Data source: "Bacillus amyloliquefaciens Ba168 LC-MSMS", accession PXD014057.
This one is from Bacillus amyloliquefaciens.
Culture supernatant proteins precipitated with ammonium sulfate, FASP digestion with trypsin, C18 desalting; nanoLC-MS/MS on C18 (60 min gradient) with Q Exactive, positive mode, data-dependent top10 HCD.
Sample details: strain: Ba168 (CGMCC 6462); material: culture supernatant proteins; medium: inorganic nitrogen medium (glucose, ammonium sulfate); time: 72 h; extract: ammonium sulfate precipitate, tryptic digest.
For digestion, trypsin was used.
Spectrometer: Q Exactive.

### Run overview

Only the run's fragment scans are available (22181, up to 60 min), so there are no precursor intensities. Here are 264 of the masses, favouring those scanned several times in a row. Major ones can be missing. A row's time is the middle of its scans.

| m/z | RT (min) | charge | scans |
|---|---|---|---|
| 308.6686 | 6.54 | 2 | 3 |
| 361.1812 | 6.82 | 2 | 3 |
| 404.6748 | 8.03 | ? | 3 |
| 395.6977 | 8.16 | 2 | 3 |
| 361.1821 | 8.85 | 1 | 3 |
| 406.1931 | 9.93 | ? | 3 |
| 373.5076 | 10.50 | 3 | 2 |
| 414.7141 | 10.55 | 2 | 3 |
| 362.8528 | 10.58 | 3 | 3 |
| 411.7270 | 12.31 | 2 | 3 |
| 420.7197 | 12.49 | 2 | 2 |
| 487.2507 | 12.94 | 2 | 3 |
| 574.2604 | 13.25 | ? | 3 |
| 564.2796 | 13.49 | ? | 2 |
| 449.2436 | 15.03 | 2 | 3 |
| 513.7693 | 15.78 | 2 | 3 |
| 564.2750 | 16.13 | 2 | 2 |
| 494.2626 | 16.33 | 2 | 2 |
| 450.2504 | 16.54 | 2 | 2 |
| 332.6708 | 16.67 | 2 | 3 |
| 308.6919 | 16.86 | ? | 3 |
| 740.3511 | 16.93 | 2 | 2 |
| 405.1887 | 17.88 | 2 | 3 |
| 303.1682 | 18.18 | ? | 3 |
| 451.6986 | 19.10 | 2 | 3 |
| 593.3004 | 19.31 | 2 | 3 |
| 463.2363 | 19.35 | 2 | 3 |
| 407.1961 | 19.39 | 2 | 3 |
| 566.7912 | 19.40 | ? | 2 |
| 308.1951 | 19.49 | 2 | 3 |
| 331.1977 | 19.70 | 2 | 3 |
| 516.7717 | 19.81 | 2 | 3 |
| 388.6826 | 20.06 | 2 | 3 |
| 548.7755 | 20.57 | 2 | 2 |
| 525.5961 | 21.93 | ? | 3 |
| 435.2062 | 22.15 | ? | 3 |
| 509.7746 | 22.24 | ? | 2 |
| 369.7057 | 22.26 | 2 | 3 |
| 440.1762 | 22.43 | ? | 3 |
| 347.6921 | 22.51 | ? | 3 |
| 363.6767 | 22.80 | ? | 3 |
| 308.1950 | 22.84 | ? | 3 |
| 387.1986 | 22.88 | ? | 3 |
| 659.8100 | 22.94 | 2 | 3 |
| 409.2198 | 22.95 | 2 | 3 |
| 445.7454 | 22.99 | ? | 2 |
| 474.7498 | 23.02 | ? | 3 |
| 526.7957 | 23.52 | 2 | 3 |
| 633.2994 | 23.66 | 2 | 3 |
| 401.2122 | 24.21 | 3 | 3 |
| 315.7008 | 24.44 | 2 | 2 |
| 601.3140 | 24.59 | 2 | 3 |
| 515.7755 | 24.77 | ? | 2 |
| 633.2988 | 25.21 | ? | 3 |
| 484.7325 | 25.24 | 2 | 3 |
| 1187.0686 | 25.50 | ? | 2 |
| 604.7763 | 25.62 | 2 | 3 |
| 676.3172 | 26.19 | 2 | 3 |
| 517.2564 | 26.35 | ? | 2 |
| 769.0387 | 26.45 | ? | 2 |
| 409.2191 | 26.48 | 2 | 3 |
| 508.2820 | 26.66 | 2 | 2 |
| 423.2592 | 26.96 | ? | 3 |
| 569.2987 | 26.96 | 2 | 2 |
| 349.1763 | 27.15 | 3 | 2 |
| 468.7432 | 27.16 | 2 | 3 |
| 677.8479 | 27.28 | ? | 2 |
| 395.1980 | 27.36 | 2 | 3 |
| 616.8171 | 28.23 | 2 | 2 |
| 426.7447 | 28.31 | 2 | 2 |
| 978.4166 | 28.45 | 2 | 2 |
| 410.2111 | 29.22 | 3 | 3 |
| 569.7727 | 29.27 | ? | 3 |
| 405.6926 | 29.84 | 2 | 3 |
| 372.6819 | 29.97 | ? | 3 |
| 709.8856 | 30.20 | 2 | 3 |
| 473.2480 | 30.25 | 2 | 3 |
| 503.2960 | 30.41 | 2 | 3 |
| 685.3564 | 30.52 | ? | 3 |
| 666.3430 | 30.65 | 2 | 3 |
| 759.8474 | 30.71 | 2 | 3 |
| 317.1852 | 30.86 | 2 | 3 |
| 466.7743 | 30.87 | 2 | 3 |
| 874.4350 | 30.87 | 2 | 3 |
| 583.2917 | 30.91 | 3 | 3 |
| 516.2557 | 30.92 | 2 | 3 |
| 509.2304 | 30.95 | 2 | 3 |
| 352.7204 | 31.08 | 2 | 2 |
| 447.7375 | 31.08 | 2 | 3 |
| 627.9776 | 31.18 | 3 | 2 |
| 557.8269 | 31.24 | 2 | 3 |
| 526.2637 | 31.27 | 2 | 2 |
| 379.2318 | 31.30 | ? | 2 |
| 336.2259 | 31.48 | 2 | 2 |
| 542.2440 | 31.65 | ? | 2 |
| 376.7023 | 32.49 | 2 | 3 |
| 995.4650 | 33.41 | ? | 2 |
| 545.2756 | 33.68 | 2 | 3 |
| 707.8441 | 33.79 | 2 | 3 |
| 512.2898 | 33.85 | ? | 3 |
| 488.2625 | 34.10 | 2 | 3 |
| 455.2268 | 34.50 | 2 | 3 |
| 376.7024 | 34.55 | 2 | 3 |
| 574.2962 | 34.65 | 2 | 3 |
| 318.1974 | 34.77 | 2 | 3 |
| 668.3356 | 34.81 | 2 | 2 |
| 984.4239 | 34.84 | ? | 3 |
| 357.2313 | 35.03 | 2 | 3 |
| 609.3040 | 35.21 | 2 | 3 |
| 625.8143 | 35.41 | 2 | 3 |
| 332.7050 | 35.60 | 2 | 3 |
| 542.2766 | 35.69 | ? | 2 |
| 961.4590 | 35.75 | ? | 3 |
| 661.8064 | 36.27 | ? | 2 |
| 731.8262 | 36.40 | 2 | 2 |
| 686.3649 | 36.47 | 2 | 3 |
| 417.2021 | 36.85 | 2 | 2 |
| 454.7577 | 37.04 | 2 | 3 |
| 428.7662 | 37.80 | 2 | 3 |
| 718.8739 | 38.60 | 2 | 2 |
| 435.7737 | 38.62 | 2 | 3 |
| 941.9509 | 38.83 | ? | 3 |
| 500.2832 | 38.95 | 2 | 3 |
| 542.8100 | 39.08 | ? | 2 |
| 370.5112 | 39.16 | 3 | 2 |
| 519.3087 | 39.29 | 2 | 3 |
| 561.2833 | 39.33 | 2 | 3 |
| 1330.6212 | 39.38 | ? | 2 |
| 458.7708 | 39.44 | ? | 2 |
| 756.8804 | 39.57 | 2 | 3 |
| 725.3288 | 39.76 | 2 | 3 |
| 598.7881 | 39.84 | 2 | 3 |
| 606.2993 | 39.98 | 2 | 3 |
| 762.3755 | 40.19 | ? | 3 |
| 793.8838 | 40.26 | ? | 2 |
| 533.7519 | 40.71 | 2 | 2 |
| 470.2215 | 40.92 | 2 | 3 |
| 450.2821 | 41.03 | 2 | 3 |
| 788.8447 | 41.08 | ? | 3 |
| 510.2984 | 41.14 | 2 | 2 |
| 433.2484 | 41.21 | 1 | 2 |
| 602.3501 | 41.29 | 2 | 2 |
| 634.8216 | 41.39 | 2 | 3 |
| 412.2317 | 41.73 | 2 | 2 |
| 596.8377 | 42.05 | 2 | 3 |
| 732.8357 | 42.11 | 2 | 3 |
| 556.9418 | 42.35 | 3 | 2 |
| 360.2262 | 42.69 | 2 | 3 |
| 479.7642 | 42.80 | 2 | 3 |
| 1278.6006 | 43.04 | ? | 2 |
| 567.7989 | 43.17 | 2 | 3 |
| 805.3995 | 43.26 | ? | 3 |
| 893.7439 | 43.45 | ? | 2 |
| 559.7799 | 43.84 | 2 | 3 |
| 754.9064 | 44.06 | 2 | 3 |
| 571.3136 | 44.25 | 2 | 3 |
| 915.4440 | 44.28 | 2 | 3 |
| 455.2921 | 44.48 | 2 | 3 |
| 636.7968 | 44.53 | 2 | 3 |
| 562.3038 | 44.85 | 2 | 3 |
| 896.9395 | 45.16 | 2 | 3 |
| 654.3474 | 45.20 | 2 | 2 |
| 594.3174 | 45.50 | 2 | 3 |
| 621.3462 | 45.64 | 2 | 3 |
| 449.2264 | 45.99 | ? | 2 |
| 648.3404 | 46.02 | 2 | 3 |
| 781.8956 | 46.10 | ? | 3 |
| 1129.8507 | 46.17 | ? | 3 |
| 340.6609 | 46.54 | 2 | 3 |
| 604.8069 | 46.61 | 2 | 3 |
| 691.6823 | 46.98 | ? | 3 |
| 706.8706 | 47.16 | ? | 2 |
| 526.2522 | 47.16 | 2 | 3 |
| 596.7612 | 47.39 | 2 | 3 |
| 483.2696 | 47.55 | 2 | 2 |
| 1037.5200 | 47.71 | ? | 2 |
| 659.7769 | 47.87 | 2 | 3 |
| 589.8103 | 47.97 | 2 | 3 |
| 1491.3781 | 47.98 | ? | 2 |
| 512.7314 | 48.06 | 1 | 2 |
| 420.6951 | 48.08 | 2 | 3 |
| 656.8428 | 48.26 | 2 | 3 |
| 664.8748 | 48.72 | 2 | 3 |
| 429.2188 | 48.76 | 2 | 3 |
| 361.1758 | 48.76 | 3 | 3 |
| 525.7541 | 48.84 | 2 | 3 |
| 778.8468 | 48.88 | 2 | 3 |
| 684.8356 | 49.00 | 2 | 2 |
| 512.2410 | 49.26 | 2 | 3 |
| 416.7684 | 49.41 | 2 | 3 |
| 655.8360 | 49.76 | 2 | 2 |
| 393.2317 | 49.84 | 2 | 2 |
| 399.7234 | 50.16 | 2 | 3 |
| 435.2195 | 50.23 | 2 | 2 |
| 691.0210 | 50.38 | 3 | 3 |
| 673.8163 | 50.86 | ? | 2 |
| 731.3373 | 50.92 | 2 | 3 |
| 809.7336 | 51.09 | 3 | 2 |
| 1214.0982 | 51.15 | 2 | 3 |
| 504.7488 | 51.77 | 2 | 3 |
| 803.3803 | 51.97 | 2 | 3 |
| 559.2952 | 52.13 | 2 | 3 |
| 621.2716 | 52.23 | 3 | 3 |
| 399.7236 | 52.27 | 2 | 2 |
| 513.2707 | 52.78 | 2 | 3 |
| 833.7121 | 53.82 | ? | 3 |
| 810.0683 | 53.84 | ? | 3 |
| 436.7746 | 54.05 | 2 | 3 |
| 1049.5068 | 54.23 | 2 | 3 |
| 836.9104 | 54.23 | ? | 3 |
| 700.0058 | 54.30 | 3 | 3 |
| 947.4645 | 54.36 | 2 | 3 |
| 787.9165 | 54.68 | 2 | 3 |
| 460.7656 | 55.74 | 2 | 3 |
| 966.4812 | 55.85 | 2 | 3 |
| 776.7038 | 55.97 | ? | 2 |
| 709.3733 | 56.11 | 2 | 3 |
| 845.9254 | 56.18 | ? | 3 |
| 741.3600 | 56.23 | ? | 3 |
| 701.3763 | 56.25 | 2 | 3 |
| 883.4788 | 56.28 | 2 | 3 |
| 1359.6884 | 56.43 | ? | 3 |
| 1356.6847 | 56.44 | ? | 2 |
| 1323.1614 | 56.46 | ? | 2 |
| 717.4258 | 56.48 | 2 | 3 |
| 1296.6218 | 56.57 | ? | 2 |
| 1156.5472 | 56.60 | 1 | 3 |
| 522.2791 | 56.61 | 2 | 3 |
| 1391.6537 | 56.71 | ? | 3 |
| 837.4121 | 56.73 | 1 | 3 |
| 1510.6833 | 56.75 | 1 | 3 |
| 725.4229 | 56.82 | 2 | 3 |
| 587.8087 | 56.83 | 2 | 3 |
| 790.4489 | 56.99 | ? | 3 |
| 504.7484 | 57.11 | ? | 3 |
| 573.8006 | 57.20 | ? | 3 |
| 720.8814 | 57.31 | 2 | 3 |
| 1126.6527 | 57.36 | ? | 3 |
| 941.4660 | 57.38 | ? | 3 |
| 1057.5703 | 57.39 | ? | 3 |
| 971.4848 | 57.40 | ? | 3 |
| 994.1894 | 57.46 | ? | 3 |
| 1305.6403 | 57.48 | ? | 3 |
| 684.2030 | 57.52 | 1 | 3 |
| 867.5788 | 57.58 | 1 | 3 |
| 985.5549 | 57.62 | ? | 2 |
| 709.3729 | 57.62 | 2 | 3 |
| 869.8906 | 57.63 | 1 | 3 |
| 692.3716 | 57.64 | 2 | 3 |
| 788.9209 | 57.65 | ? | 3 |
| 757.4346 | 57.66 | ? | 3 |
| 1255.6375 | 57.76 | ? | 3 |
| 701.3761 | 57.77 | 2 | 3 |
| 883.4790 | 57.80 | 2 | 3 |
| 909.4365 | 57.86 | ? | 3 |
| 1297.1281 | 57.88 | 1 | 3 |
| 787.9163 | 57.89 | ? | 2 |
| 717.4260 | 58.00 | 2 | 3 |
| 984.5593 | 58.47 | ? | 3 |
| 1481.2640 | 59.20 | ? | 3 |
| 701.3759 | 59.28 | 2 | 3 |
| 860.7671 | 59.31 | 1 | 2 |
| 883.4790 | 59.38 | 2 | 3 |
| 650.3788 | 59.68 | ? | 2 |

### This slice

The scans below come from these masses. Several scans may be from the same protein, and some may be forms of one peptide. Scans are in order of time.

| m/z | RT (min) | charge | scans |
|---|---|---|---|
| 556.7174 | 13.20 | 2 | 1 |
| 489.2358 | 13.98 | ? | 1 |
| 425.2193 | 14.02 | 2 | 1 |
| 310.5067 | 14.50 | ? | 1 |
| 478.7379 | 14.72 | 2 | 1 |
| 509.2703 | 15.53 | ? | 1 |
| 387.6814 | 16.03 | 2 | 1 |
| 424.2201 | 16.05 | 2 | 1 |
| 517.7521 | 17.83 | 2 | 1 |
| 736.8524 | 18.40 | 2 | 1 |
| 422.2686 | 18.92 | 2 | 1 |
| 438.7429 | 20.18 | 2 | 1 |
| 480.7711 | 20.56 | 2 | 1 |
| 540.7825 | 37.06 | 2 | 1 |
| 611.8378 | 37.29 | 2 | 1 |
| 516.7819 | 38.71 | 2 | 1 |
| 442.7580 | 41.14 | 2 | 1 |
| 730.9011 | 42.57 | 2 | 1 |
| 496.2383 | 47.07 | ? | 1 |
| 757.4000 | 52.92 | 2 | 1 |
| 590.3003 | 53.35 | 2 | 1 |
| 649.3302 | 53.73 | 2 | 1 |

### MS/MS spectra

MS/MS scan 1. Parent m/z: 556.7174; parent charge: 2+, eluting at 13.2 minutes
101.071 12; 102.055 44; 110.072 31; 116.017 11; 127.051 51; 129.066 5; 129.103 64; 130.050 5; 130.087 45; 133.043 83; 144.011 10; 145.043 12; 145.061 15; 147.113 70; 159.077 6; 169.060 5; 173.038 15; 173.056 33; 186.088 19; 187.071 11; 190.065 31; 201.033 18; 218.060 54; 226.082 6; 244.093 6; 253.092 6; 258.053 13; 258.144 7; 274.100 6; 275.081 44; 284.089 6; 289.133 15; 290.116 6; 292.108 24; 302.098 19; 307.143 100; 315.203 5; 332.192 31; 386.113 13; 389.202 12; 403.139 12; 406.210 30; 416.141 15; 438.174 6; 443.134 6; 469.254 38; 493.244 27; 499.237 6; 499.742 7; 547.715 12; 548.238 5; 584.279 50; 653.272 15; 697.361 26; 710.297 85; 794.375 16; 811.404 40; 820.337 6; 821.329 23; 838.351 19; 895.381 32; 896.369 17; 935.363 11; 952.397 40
What each peak is: 147.113 = y1+ +K, 307.143 = y2+ +C(cam), 406.210 = y3+ +V, 493.244 = y4+ +S, 653.272 = y5+ +C(cam), 710.297 = y6+ +G, 838.351 = y7+ +Q, 895.381 = y8+ +G, 952.397 = y9+ +G, 218.060 = b2+ +C(cam)G, 275.081 = b3+ +G, 403.139 = b4+ +Q, 129.103 = y1-H2O+, 130.087 = y1-NH3+, 289.133 = y2-H2O+, 290.116 = y2-NH3+, 820.337 = y7-H2O+, 821.329 = y7-NH3+, 935.363 = y9-NH3+, 386.113 = b4-NH3+, 443.134 = b5-NH3+, 133.043 = a1+, 190.065 = a2+, 547.715 = prec-H2O++, 186.088 = int GQ, 101.071 = imm Q
Likeliest peptide: C(cam)GGQGC(cam)SVC(cam)K, near certain
From: Phenylalanine--tRNA ligase alpha subunit (pheS, Q659J3)

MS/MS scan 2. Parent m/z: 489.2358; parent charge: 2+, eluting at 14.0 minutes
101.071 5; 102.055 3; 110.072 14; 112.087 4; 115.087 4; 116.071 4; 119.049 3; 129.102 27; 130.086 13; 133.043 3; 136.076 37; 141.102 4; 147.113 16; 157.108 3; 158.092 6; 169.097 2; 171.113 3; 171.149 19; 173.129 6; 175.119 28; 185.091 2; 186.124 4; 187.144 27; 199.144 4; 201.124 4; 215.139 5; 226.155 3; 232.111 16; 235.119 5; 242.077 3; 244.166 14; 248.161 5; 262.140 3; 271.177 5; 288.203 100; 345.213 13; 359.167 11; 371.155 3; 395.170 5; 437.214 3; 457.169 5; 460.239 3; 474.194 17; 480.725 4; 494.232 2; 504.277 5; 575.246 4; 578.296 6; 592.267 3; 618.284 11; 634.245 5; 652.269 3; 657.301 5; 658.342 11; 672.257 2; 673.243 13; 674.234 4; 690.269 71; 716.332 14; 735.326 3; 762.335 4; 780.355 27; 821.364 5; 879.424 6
What each peak is: 175.119 = y1+ +R, 288.203 = y2+ +I, 504.277 = y4+ +TD, 821.364 = y7+ +SDD, 359.167 = b3+ +RSD, 474.194 = b4+ +D, 575.246 = b5+ +T, 690.269 = b6+ +D, 157.108 = y1-H2O+, 158.092 = y1-NH3+, 271.177 = y2-NH3+, 457.169 = b4-NH3+, 672.257 = b6-H2O+, 673.243 = b6-NH3+, 480.725 = prec-NH3++, 112.087 = imm R-NH3
Likeliest peptide: RSDDTDIR, near certain
From: ATP synthase epsilon chain (atpC, A0A9Q3LJC5)

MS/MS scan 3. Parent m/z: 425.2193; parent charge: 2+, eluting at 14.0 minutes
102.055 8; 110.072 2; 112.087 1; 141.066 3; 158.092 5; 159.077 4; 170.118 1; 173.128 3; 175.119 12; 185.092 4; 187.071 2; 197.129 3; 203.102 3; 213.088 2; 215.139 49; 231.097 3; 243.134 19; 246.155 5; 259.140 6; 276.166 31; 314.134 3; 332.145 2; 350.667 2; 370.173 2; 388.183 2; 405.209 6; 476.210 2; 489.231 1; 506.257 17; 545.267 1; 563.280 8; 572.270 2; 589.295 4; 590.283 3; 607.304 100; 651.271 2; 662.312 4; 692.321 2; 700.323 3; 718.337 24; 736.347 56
What each peak is: 175.119 = y1+ +R, 276.166 = y2+ +T, 405.209 = y3+ +E, 506.257 = y4+ +T, 607.304 = y5+ +T, 736.347 = y6+ +E, 243.134 = b2+ +IE, 158.092 = y1-NH3+, 259.140 = y2-NH3+, 388.183 = y3-NH3+, 489.231 = y4-NH3+, 589.295 = y5-H2O+, 590.283 = y5-NH3+, 718.337 = y6-H2O+, 215.139 = a2+, 185.092 = int TT-H2O, 203.102 = int TT, 213.088 = int ET-H2O, 231.097 = int ET, 314.134 = int ETT-H2O, 332.145 = int ETT, 102.055 = imm E, 112.087 = imm R-NH3
Likeliest peptide: IETTETR, near certain
From: Large ribosomal subunit protein bL17 (rplQ, A0A9Q5JMG9)

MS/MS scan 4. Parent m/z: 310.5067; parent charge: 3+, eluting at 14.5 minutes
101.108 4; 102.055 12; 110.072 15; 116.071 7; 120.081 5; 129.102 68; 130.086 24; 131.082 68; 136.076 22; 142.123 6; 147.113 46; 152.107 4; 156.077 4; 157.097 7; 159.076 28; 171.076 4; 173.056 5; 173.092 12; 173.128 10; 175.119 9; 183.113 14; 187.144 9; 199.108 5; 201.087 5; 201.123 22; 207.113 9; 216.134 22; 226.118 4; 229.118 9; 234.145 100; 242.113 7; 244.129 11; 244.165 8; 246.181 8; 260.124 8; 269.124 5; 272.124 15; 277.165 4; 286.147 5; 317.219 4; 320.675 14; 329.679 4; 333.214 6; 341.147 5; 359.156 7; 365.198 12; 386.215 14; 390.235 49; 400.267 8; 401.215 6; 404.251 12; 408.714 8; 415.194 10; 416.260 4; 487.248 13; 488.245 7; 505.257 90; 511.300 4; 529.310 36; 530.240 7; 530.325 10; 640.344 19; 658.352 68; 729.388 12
What each peak is: 147.113 = y1+ +K, 244.165 = y2+ +P, 400.267 = y3+ +R, 529.310 = y4+ +E, 658.352 = y5+ +E, 329.679 = y5++, 729.388 = y6+ +A, 365.198 = y6++, 408.714 = y7++ +S, 201.123 = b2+ +LS, 129.102 = y1-H2O+, 130.086 = y1-NH3+, 511.300 = y4-H2O+, 640.344 = y5-H2O+, 320.675 = y5-H2O++, 183.113 = b2-H2O+, 173.128 = a2+, 415.194 = int EER, 101.108 = imm K, 102.055 = imm E
Likeliest peptide: LSAEERPK, near certain
From: Phenylalanine--tRNA ligase alpha subunit (pheS, Q659J3)

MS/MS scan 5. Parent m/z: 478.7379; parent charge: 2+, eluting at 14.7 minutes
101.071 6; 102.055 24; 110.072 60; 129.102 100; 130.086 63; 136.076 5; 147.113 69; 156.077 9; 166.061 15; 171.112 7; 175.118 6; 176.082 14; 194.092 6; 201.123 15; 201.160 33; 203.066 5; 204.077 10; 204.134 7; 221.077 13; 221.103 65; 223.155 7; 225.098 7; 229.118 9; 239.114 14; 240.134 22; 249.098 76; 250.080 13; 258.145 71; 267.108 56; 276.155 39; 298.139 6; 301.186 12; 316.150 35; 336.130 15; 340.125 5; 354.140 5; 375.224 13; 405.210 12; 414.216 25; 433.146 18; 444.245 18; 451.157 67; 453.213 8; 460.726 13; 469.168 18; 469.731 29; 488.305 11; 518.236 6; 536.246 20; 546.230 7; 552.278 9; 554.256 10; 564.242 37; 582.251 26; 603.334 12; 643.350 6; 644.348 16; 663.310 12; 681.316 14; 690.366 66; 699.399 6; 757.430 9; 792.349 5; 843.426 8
What each peak is: 147.113 = y1+ +K, 276.155 = y2+ +E, 375.224 = y3+ +V, 488.305 = y4+ +L, 603.334 = y5+ +D, 690.366 = y6+ +S, 414.216 = y7++ +H, 267.108 = b2+ +EH, 354.140 = b3+ +S, 469.168 = b4+ +D, 582.251 = b5+ +L, 681.316 = b6+ +V, 129.102 = y1-H2O+, 130.086 = y1-NH3+, 258.145 = y2-H2O+, 405.210 = y7-H2O++, 249.098 = b2-H2O+, 336.130 = b3-H2O+, 451.157 = b4-H2O+, 564.242 = b5-H2O+, 663.310 = b6-H2O+, 792.349 = b7-H2O+, 102.055 = a1+, 239.114 = a2+, 554.256 = a5+, 469.731 = prec-H2O++, 201.123 = int DL-CO, 203.066 = int SD, 225.098 = int HS, 229.118 = int DL, 298.139 = int SDL-H2O, 316.150 = int SDL, 340.125 = int HSD, 110.072 = imm H
Likeliest peptide: EHSDLVEK, near certain
From: Fe-S cluster assembly protein SufD (sufD, A0A9Q3QM43)

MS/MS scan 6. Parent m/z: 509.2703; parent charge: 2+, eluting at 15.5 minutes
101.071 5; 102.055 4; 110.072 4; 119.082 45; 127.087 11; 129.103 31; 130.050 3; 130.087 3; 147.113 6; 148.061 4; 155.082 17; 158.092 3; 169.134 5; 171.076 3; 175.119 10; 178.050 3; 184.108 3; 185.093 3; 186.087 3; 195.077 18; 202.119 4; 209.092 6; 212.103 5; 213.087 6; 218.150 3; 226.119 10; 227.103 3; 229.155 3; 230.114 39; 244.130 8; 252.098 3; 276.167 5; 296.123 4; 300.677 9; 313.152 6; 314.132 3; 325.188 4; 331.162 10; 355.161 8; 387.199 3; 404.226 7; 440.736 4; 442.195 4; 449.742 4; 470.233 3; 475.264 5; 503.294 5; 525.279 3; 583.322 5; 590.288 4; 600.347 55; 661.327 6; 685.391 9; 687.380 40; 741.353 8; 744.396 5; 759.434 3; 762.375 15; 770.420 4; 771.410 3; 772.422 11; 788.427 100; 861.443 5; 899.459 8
What each peak is: 175.119 = y1+ +R, 276.167 = y2+ +T, 404.226 = y3+ +Q, 503.294 = y4+ +V, 600.347 = y5+ +P, 300.677 = y5++, 687.380 = y6+ +S, 788.427 = y7+ +T, 230.114 = b2+ +TQ, 331.162 = b3+ +T, 158.092 = y1-NH3+, 387.199 = y3-NH3+, 583.322 = y5-NH3+, 770.420 = y7-H2O+, 899.459 = y8-NH3+, 449.742 = y8-H2O++, 212.103 = b2-H2O+, 213.087 = b2-NH3+, 313.152 = b3-H2O+, 314.132 = b3-NH3+, 202.119 = a2+, 185.093 = int SP, 325.188 = int PVQ, 101.071 = imm Q
Likeliest peptide: TQTSPVQTR, near certain
From: Phenylalanine--tRNA ligase alpha subunit (pheS, Q659J3)

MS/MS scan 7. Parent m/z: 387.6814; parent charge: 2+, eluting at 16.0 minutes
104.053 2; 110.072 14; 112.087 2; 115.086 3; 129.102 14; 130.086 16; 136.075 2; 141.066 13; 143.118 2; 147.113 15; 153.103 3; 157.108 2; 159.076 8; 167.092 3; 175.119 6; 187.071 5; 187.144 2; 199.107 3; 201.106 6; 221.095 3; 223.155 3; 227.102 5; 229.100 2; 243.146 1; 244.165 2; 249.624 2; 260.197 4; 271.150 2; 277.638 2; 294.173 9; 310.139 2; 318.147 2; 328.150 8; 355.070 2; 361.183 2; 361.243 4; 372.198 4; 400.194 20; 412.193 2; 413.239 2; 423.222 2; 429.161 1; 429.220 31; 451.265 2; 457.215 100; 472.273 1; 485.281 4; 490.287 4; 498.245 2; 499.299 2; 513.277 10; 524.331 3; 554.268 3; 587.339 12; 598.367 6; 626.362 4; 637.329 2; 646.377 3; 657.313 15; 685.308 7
What each peak is: none
Likeliest peptide: no confident match

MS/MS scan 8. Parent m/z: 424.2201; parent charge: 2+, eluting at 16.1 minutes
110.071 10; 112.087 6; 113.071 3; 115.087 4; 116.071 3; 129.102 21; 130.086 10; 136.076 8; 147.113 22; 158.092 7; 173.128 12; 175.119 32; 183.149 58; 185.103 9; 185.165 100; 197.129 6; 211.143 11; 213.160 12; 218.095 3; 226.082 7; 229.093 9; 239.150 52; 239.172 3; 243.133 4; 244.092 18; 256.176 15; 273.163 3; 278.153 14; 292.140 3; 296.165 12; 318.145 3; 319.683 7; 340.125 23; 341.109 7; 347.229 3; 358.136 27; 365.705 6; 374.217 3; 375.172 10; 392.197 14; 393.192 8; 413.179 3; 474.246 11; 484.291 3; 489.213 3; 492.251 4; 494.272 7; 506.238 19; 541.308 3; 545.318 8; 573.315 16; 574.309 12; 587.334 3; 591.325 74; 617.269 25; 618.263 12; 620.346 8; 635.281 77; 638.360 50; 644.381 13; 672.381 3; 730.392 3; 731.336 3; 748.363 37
What each peak is: 147.113 = y1+ +K, 278.153 = y2+ +M, 392.197 = y3+ +N, 506.238 = y4+ +N, 635.281 = y5+ +E, 318.145 = y5++, 748.363 = y6+ +I, 213.160 = b2+ +VI, 129.102 = y1-H2O+, 130.086 = y1-NH3+, 375.172 = y3-NH3+, 489.213 = y4-NH3+, 617.269 = y5-H2O+, 731.336 = y6-NH3+, 185.165 = a2+, 340.125 = int ENN-H2O, 358.136 = int ENN
Likeliest peptide: VIENNMK, near certain
From: Polyisoprenyl-teichoic acid--peptidoglycan teichoic acid transferase TagU (tagU, A0AAP7N775)

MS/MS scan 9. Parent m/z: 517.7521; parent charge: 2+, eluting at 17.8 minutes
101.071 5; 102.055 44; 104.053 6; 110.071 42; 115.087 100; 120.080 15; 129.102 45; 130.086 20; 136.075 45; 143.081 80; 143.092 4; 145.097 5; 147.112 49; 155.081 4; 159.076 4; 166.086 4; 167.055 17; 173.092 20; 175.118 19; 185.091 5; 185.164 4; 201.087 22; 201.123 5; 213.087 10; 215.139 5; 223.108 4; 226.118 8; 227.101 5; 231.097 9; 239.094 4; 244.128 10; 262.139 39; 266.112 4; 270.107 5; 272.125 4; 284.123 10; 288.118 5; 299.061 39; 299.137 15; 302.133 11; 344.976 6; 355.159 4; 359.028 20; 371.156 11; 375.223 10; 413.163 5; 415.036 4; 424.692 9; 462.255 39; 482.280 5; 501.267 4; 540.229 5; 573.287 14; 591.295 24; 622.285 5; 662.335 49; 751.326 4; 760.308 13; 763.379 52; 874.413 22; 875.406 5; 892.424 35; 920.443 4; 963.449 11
What each peak is: 147.112 = y1+ +K, 262.139 = y2+ +D, 375.223 = y3+ +I, 462.255 = y4+ +S, 591.295 = y5+ +E, 662.335 = y6+ +A, 763.379 = y7+ +T, 892.424 = y8+ +E, 963.449 = y9+ +A, 143.081 = b2+ +AA, 272.125 = b3+ +E, 129.102 = y1-H2O+, 130.086 = y1-NH3+, 573.287 = y5-H2O+, 874.413 = y8-H2O+, 875.406 = y8-NH3+, 355.159 = b4-H2O+, 115.087 = a2+, 244.128 = a3+, 145.097 = int TA-CO, 155.081 = int TA-H2O, 173.092 = int TA, 201.087 = int AE, 201.123 = int SI, 213.087 = int ET-H2O, 231.097 = int ET, 270.107 = int AES-H2O, 284.123 = int AET-H2O, 288.118 = int AES, 302.133 = int AET, 102.055 = imm E
Likeliest peptide: AAETAESIDK, near certain
From: ATP synthase epsilon chain (atpC, A0A9Q3LJC5)

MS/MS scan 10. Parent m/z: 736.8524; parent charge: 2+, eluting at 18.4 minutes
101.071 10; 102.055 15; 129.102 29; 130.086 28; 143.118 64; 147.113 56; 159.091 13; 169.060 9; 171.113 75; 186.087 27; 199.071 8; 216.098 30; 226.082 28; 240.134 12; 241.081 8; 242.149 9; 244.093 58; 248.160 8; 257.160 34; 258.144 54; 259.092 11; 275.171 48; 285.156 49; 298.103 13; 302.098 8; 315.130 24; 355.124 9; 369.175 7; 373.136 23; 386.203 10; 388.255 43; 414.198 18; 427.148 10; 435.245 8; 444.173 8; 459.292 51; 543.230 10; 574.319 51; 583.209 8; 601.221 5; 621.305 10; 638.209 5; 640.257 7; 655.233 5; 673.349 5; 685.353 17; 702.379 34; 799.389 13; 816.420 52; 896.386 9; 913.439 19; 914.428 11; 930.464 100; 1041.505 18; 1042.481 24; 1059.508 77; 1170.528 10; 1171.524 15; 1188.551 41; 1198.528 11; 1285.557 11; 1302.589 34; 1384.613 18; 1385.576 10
What each peak is: 147.113 = y1+ +K, 275.171 = y2+ +Q, 388.255 = y3+ +L, 459.292 = y4+ +A, 574.319 = y5+ +D, 702.379 = y6+ +Q, 816.420 = y7+ +N, 930.464 = y8+ +N, 1059.508 = y9+ +E, 1188.551 = y10+ +E, 1302.589 = y11+ +N, 171.113 = b2+ +VA, 285.156 = b3+ +N, 414.198 = b4+ +E, 1198.528 = b11+, 129.102 = y1-H2O+, 130.086 = y1-NH3+, 258.144 = y2-NH3+, 685.353 = y6-NH3+, 799.389 = y7-NH3+, 913.439 = y8-NH3+, 1042.481 = y9-NH3+, 1170.528 = y10-H2O+, 1171.524 = y10-NH3+, 1285.557 = y11-NH3+, 640.257 = b6-NH3+, 143.118 = a2+, 257.160 = a3+, 386.203 = a4+, 186.087 = int AN, 216.098 = int NE-CO, 226.082 = int NE-H2O, 241.081 = int EE-H2O, 242.149 = int LQ, 244.093 = int NE, 259.092 = int EE, 315.130 = int ANE, 355.124 = int NEE-H2O, 373.136 = int NEE, 444.173 = int ANEE, 101.071 = imm Q, 102.055 = imm E
Likeliest peptide: VANEENNQDALQK, near certain
From: Large ribosomal subunit protein bL17 (rplQ, A0A9Q5JMG9)

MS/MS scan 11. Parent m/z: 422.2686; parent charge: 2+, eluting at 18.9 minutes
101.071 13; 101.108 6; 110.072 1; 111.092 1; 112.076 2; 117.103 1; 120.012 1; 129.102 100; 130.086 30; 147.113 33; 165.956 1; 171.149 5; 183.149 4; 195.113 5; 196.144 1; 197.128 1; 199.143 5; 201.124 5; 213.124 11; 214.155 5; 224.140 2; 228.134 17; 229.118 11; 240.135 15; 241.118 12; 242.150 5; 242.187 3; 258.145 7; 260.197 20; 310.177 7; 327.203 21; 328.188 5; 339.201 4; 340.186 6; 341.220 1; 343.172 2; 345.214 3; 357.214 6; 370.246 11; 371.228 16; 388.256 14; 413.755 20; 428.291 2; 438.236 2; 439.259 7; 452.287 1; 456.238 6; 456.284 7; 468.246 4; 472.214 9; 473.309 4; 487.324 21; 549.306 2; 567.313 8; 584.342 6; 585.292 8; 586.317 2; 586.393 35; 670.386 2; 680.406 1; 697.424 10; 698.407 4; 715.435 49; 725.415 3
What each peak is: 147.113 = y1+ +K, 260.197 = y2+ +L, 388.256 = y3+ +Q, 487.324 = y4+ +V, 586.393 = y5+ +V, 715.435 = y6+ +E, 258.145 = b2+ +KE, 357.214 = b3+ +V, 456.284 = b4+ +V, 584.342 = b5+ +Q, 697.424 = b6+ +L, 129.102 = y1-H2O+, 130.086 = y1-NH3+, 242.187 = y2-H2O+, 370.246 = y3-H2O+, 371.228 = y3-NH3+, 698.407 = y6-NH3+, 240.135 = b2-H2O+, 241.118 = b2-NH3+, 339.201 = b3-H2O+, 340.186 = b3-NH3+, 439.259 = b4-NH3+, 567.313 = b5-NH3+, 101.108 = a1+, 413.755 = prec-NH3++, 171.149 = int VV-CO, 199.143 = int VV, 201.124 = int EV-CO, 214.155 = int QL-CO, 228.134 = int VQ, 229.118 = int EV, 242.150 = int QL, 310.177 = int EVV-H2O, 327.203 = int VVQ, 328.188 = int EVV, 341.220 = int VQL, 101.071 = imm Q
Likeliest peptide: KEVVQLK, near certain
From: Small ribosomal subunit protein uS2 (rpsB, A0A1Y0XJB4)

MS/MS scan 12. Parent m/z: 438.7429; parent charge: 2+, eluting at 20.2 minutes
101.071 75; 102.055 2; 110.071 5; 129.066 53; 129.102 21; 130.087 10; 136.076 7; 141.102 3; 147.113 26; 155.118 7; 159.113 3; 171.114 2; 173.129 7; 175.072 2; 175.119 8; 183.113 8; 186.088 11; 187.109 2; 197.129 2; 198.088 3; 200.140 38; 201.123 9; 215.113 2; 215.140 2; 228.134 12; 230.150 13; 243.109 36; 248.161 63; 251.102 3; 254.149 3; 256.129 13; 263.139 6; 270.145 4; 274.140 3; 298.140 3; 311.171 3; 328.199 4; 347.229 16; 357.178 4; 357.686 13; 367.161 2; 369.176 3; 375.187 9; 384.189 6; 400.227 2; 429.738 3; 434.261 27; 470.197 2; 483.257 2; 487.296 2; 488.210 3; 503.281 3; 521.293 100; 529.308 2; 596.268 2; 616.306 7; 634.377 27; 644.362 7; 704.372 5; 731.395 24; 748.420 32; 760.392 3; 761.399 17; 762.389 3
What each peak is: 147.113 = y1+ +K, 248.161 = y2+ +T, 347.229 = y3+ +V, 434.261 = y4+ +S, 521.293 = y5+ +S, 634.377 = y6+ +I, 748.420 = y7+ +N, 129.066 = b2+ +GA, 243.109 = b3+ +N, 129.102 = y1-H2O+, 130.087 = y1-NH3+, 230.150 = y2-H2O+, 503.281 = y5-H2O+, 731.395 = y7-NH3+, 101.071 = a2+, 215.113 = a3+, 429.738 = prec-H2O++, 159.113 = int SV-CO, 173.129 = int IS-CO, 175.072 = int SS, 183.113 = int IS-H2O, 186.088 = int AN, 187.109 = int SV, 200.140 = int NI-CO, 201.123 = int IS, 228.134 = int NI, 256.129 = int SSV-H2O, 274.140 = int SSV, 375.187 = int SSVT
Likeliest peptide: GANISSVTK, near certain
From: Polyisoprenyl-teichoic acid--peptidoglycan teichoic acid transferase TagU (tagU, A0AAP7N775)

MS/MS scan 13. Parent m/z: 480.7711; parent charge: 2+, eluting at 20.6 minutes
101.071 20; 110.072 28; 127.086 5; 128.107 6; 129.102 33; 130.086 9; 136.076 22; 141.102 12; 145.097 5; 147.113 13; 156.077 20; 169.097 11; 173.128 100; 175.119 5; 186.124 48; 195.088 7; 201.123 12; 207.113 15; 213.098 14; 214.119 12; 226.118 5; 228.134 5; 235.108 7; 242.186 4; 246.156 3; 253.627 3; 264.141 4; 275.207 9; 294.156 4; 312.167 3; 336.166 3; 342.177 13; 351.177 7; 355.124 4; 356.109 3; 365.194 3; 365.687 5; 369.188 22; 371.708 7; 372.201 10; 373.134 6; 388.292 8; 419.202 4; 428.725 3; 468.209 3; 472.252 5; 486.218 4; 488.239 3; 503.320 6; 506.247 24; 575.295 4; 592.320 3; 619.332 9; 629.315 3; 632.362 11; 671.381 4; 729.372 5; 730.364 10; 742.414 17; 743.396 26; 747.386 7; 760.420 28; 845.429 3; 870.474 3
What each peak is: 147.113 = y1+ +K, 275.207 = y2+ +K, 388.292 = y3+ +L, 503.320 = y4+ +D, 632.362 = y5+ +E, 760.420 = y6+ +Q, 201.123 = b2+ +SI, 129.102 = y1-H2O+, 130.086 = y1-NH3+, 742.414 = y6-H2O+, 743.396 = y6-NH3+, 371.708 = y6-H2O++, 372.201 = y6-NH3++, 173.128 = a2+, 355.124 = int QED-H2O, 373.134 = int QED, 486.218 = int IQED, 101.071 = imm Q
Likeliest peptide: SIQEDLKK, near certain
From: Polyisoprenyl-teichoic acid--peptidoglycan teichoic acid transferase TagU (tagU, A0AAP7N775)

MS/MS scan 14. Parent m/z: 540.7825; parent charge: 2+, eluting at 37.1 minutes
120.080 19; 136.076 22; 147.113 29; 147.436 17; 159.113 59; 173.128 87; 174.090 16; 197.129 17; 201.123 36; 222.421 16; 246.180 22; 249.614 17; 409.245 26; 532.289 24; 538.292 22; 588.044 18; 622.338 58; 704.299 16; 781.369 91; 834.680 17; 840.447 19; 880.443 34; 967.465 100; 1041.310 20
What each peak is: 147.113 = y1+ +K, 246.180 = y2+ +V, 409.245 = y3+ +Y, 538.292 = y4+ +E, 781.369 = y6+ +DQ, 880.443 = y7+ +V, 967.465 = y8+ +S, 201.123 = b2+ +LS, 173.128 = a2+, 136.076 = imm Y
Likeliest peptide: LSVDQEYVK, near certain
From: Fe-S cluster assembly protein SufD (sufD, A0A9Q3QM43)

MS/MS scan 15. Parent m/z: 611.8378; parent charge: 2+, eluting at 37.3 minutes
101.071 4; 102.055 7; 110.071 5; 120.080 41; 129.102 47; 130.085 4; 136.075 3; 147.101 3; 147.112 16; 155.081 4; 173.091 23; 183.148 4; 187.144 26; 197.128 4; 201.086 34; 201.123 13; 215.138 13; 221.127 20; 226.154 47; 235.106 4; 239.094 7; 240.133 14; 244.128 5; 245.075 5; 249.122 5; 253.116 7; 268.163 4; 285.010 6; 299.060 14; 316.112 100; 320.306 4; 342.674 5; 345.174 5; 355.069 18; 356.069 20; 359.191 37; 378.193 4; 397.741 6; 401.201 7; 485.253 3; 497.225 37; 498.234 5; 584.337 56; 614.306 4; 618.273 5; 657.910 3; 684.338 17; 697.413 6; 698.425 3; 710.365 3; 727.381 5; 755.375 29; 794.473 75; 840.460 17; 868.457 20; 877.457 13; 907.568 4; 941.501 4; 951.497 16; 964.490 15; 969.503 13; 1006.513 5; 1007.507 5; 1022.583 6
What each peak is: 147.112 = y1+ +K, 359.191 = y3+ +PD, 584.337 = y5+ +PK, 794.473 = y7+ +PL, 397.741 = y7++, 1022.583 = y9+ +DL, 201.086 = b2+ +AE, 316.112 = b3+ +D, 129.102 = y1-H2O+, 130.085 = y1-NH3+, 244.128 = y2-H2O+, 173.091 = a2+, 102.055 = imm E
Likeliest peptide: AEDLPLPKPDK, near certain
From: Fe-S cluster assembly protein SufD (sufD, A0A9Q3QM43)

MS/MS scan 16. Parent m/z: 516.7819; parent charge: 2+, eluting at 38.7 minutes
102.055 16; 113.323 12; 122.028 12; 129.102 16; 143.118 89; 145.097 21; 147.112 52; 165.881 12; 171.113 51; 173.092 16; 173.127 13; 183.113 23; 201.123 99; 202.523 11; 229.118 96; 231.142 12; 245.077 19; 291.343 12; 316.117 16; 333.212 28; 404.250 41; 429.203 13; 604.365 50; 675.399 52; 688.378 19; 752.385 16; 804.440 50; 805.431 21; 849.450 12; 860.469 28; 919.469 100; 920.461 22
What each peak is: 147.112 = y1+ +K, 333.212 = y3+ +SV, 404.250 = y4+ +A, 604.365 = y6+ +SL, 675.399 = y7+ +A, 804.440 = y8+ +E, 919.469 = y9+ +D, 229.118 = b2+ +LD, 429.203 = b4+ +EA, 129.102 = y1-H2O+, 201.123 = a2+, 245.077 = int DE, 102.055 = imm E
Likeliest peptide: LDEASLASVK, near certain
From: Polyisoprenyl-teichoic acid--peptidoglycan teichoic acid transferase TagU (tagU, A0AAP7N775)

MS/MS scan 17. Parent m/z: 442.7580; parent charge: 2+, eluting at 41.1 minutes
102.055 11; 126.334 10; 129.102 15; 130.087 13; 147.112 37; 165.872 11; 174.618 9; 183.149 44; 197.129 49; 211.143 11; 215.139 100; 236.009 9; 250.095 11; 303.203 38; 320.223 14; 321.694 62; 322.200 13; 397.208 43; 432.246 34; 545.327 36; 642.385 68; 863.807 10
What each peak is: 147.112 = y1+ +K, 303.203 = y3+ +GV, 432.246 = y4+ +E, 545.327 = y5+ +I, 642.385 = y6+ +P, 321.694 = y6++, 129.102 = y1-H2O+, 130.087 = y1-NH3+, 102.055 = a1+, 215.139 = a2+, 183.149 = int LP-CO, 211.143 = int LP, 397.208 = int PIEG
Likeliest peptide: ELPIEGVK, near certain
From: Fe-S cluster assembly protein SufD (sufD, A0A9Q3QM43)

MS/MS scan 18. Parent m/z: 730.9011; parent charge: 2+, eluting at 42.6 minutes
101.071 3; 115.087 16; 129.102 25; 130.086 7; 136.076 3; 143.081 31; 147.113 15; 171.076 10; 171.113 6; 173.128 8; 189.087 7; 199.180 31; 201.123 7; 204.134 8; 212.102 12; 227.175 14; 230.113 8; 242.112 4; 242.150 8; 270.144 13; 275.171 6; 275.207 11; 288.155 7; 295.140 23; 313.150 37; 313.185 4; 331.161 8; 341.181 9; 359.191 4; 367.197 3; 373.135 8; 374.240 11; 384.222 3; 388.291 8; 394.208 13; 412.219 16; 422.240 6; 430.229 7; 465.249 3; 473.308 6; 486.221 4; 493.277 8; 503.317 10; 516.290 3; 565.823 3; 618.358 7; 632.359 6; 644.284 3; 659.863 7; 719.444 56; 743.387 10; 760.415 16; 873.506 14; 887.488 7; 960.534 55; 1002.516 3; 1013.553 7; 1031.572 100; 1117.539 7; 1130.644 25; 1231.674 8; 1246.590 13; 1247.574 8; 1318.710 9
Relative to scan 13, the neutral mass is about 500.26 Da heavier. Recurring here: scan 13's y1+, y2+, y3+, y4+, y5+ and y6+.
What each peak is: 147.113 = y1+ +K, 275.207 = y2+ +K, 388.291 = y3+ +L, 503.317 = y4+ +D, 632.359 = y5+ +E, 760.415 = y6+ +Q, 873.506 = y7+ +I, 960.534 = y8+ +S, 1031.572 = y9+ +A, 516.290 = y9++, 1130.644 = y10+ +V, 565.823 = y10++, 1318.710 = y12+ +ST, 659.863 = y12++, 143.081 = b2+ +AA, 230.113 = b3+ +S, 331.161 = b4+ +T, 430.229 = b5+ +V, 129.102 = y1-H2O+, 130.086 = y1-NH3+, 743.387 = y6-NH3+, 1013.553 = y9-H2O+, 212.102 = b3-H2O+, 313.150 = b4-H2O+, 412.219 = b5-H2O+, 115.087 = a2+, 171.076 = int ST-H2O, 171.113 = int VA, 173.128 = int TV-CO, 189.087 = int ST, 201.123 = int TV, 242.150 = int IQ, 270.144 = int STV-H2O, 288.155 = int STV, 359.191 = int ASTV, 373.135 = int QED, 486.221 = int IQED, 101.071 = imm Q
Likeliest peptide: AASTVASIQEDLKK, near certain
From: Polyisoprenyl-teichoic acid--peptidoglycan teichoic acid transferase TagU (tagU, A0AAP7N775)

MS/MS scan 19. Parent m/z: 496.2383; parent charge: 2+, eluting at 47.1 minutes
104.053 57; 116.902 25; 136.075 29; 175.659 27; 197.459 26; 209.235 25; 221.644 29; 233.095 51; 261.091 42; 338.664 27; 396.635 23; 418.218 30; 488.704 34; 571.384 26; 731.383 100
What each peak is: 418.218 = y3+ +WGR, 731.383 = y6+ +AEI, 261.091 = b2+ +ME, 233.095 = a2+, 104.053 = imm M
Likeliest peptide: MEAEIWGR, very likely
From: Transcriptional regulator (BKP66_19415, A0AAP7N5S9)

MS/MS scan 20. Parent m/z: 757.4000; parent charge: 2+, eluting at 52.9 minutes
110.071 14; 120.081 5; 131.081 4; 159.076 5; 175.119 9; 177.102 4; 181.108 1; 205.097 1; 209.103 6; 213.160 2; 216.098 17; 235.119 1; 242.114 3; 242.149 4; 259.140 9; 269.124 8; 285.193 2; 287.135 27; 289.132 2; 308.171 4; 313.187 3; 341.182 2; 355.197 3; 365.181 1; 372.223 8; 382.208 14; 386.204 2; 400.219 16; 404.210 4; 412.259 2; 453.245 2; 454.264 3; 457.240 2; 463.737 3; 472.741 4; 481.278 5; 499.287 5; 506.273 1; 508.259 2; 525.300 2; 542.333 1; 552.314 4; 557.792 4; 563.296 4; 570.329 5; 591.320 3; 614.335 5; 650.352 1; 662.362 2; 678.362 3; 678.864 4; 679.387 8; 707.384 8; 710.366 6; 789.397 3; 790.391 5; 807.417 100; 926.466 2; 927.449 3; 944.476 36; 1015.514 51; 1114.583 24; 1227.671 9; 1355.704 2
What each peak is: 175.119 = y1+ +R, 506.273 = y4+ +SIM, 563.296 = y5+ +G, 710.366 = y6+ +F, 807.417 = y7+ +P, 404.210 = y7++, 944.476 = y8+ +H, 472.741 = y8++, 1015.514 = y9+ +A, 508.259 = y9++, 1114.583 = y10+ +V, 557.792 = y10++, 1227.671 = y11+ +L, 614.335 = y11++, 678.362 = y13++ +GA, 159.076 = b2+ +SA, 216.098 = b3+ +G, 287.135 = b4+ +A, 400.219 = b5+ +L, 499.287 = b6+ +V, 570.329 = b7+ +A, 707.384 = b8+ +H, 289.132 = y2-NH3+, 790.391 = y7-NH3+, 926.466 = y8-H2O+, 927.449 = y8-NH3+, 463.737 = y8-H2O++, 269.124 = b4-H2O+, 382.208 = b5-H2O+, 481.278 = b6-H2O+, 552.314 = b7-H2O+, 131.081 = a2+, 259.140 = a4+, 372.223 = a5+, 542.333 = a7+, 679.387 = a8+, 177.102 = int FG-CO, 181.108 = int AH-CO, 205.097 = int FG, 209.103 = int AH, 213.160 = int LV, 235.119 = int HP, 242.149 = int GAL, 308.171 = int VAH, 313.187 = int AGAL, 110.071 = imm H, 120.081 = imm F, 678.864 = y13++ isotope
Likeliest peptide: SAGALVAHPFGSIMR, near certain
From: carbonic anhydrase (PV946_04875, A0A9Q3LG39)

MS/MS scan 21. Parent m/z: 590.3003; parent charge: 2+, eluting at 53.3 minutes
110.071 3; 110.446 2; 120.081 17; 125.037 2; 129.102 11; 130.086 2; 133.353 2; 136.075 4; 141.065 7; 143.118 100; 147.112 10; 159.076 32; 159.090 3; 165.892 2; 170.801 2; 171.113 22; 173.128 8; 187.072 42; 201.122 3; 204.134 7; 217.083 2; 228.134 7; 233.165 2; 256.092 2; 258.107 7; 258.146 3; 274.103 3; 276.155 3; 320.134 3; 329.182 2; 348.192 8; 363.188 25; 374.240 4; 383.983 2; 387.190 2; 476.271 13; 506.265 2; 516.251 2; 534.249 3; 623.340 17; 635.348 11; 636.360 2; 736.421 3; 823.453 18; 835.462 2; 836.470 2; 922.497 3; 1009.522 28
What each peak is: 147.112 = y1+ +K, 204.134 = y2+ +G, 374.240 = y4+ +GI, 635.348 = y6+ +FN, 835.462 = y8+ +SI, 922.497 = y9+ +S, 187.072 = b2+ +DA, 258.107 = b3+ +A, 129.102 = y1-H2O+, 130.086 = y1-NH3+, 159.076 = a2+, 348.192 = int SIF, 120.081 = imm F, 836.470 = y8+ isotope
Likeliest peptide: DAASSIFNGIGK, likely
From: Fe-S cluster assembly protein SufD (sufD, A0A9Q3QM43), if the peptide is right
Probable co-eluting peptide: GIGESLFISEK (2+, m/z 590.32): 171.113 = b2+, 228.134 = b3+, 276.155 = y2+, 363.188 = y3+, 476.271 = y4+, 623.340 = y5+, 736.421 = y6+, 823.453 = y7+, 1009.522 = y9+

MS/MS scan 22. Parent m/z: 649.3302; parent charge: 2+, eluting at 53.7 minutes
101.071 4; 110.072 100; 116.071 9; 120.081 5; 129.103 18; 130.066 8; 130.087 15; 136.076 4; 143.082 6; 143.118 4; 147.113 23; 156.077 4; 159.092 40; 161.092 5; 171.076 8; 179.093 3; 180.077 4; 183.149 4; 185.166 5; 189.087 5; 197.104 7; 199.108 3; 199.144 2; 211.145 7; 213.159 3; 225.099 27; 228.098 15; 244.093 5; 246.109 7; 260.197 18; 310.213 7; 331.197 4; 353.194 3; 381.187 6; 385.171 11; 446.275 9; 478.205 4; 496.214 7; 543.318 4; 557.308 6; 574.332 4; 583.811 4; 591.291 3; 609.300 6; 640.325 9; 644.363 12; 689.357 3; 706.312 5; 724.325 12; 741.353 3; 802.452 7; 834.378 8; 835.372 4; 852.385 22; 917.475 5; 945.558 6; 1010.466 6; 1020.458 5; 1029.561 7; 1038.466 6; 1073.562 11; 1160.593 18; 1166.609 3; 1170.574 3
What each peak is: 147.113 = y1+ +K, 260.197 = y2+ +L, 446.275 = y3+ +W, 574.332 = y4+ +Q, 689.357 = y5+ +D, 802.452 = y6+ +L, 917.475 = y7+ +D, 1073.562 = y9+ +GV, 1160.593 = y10+ +S, 225.099 = b2+ +HS, 381.187 = b4+ +GV, 496.214 = b5+ +D, 609.300 = b6+ +L, 724.325 = b7+ +D, 852.385 = b8+ +Q, 1038.466 = b9+ +W, 129.103 = y1-H2O+, 130.087 = y1-NH3+, 557.308 = y4-NH3+, 478.205 = b5-H2O+, 591.291 = b6-H2O+, 706.312 = b7-H2O+, 834.378 = b8-H2O+, 1020.458 = b9-H2O+, 197.104 = a2+, 353.194 = a4+, 1010.466 = a9+, 640.325 = prec-H2O++, 244.093 = int DQ, 101.071 = imm Q, 110.072 = imm H, 159.092 = imm W
Likeliest peptide: HSGVDLDQWLK, near certain
From: carbonic anhydrase (PV946_04875, A0A9Q3LG39)

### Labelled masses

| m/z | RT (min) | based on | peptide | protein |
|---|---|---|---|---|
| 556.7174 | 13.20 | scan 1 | C(cam)GGQGC(cam)SVC(cam)K | pheS |
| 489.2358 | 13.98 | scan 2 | RSDDTDIR | atpC |
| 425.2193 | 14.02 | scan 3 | IETTETR | rplQ |
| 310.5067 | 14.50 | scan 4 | LSAEERPK | pheS |
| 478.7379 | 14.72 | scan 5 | EHSDLVEK | sufD |
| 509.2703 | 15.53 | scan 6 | TQTSPVQTR | pheS |
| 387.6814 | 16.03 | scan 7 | unknown | - |
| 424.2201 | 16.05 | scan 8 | VIENNMK | tagU |
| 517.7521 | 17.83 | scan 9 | AAETAESIDK | atpC |
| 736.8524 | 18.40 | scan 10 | VANEENNQDALQK | rplQ |
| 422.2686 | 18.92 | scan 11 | KEVVQLK | rpsB |
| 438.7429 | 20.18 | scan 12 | GANISSVTK | tagU |
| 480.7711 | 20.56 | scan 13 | SIQEDLKK | tagU |
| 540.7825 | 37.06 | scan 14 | LSVDQEYVK | sufD |
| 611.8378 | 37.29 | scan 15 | AEDLPLPKPDK | sufD |
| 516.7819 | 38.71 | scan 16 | LDEASLASVK | tagU |
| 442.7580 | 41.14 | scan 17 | ELPIEGVK | sufD |
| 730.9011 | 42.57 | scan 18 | AASTVASIQEDLKK | tagU |
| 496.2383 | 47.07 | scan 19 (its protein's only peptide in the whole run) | MEAEIWGR | Transcriptional regulator (A0AAP7N5S9) (rests on one peptide) |
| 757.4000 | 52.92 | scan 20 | SAGALVAHPFGSIMR | carbonic anhydrase (A0A9Q3LG39) |
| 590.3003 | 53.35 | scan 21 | DAASSIFNGIGK (uncertain) | sufD, if the peptide is right |
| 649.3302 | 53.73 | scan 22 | HSGVDLDQWLK | carbonic anhydrase (A0A9Q3LG39) |

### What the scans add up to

- Scans 1, 4 and 6: 3 peptides of Phenylalanine--tRNA ligase alpha subunit (pheS, Q659J3). These scans cover residues 49-56, 169-177 and 268-277 of its 344 residues.
- Scans 2 and 9: 2 peptides of ATP synthase epsilon chain (atpC, A0A9Q3LJC5). These scans cover residues 81-90 and 107-114 of its 132 residues.
- Scans 3 and 10: 2 peptides of Large ribosomal subunit protein bL17 (rplQ, A0A9Q5JMG9). These scans cover residues 30-36 and 70-82 of its 120 residues.
- Scans 5, 14, 15 and 17: 4 peptides of Fe-S cluster assembly protein SufD (sufD, A0A9Q3QM43). These scans cover residues 7-15, 38-48, 125-132 and 418-425 of its 437 residues. Scan 21 may belong here too.
- Scans 8, 12, 13, 16 and 18: 5 peptides of Polyisoprenyl-teichoic acid--peptidoglycan teichoic acid transferase TagU (tagU, A0AAP7N775). These scans cover residues 38-51, 225-233, 240-246 and 288-297 of its 305 residues.
- Scans 20 and 22: 2 peptides of carbonic anhydrase (PV946_04875, A0A9Q3LG39). These scans cover residues 63-77 and 128-138 of its 189 residues.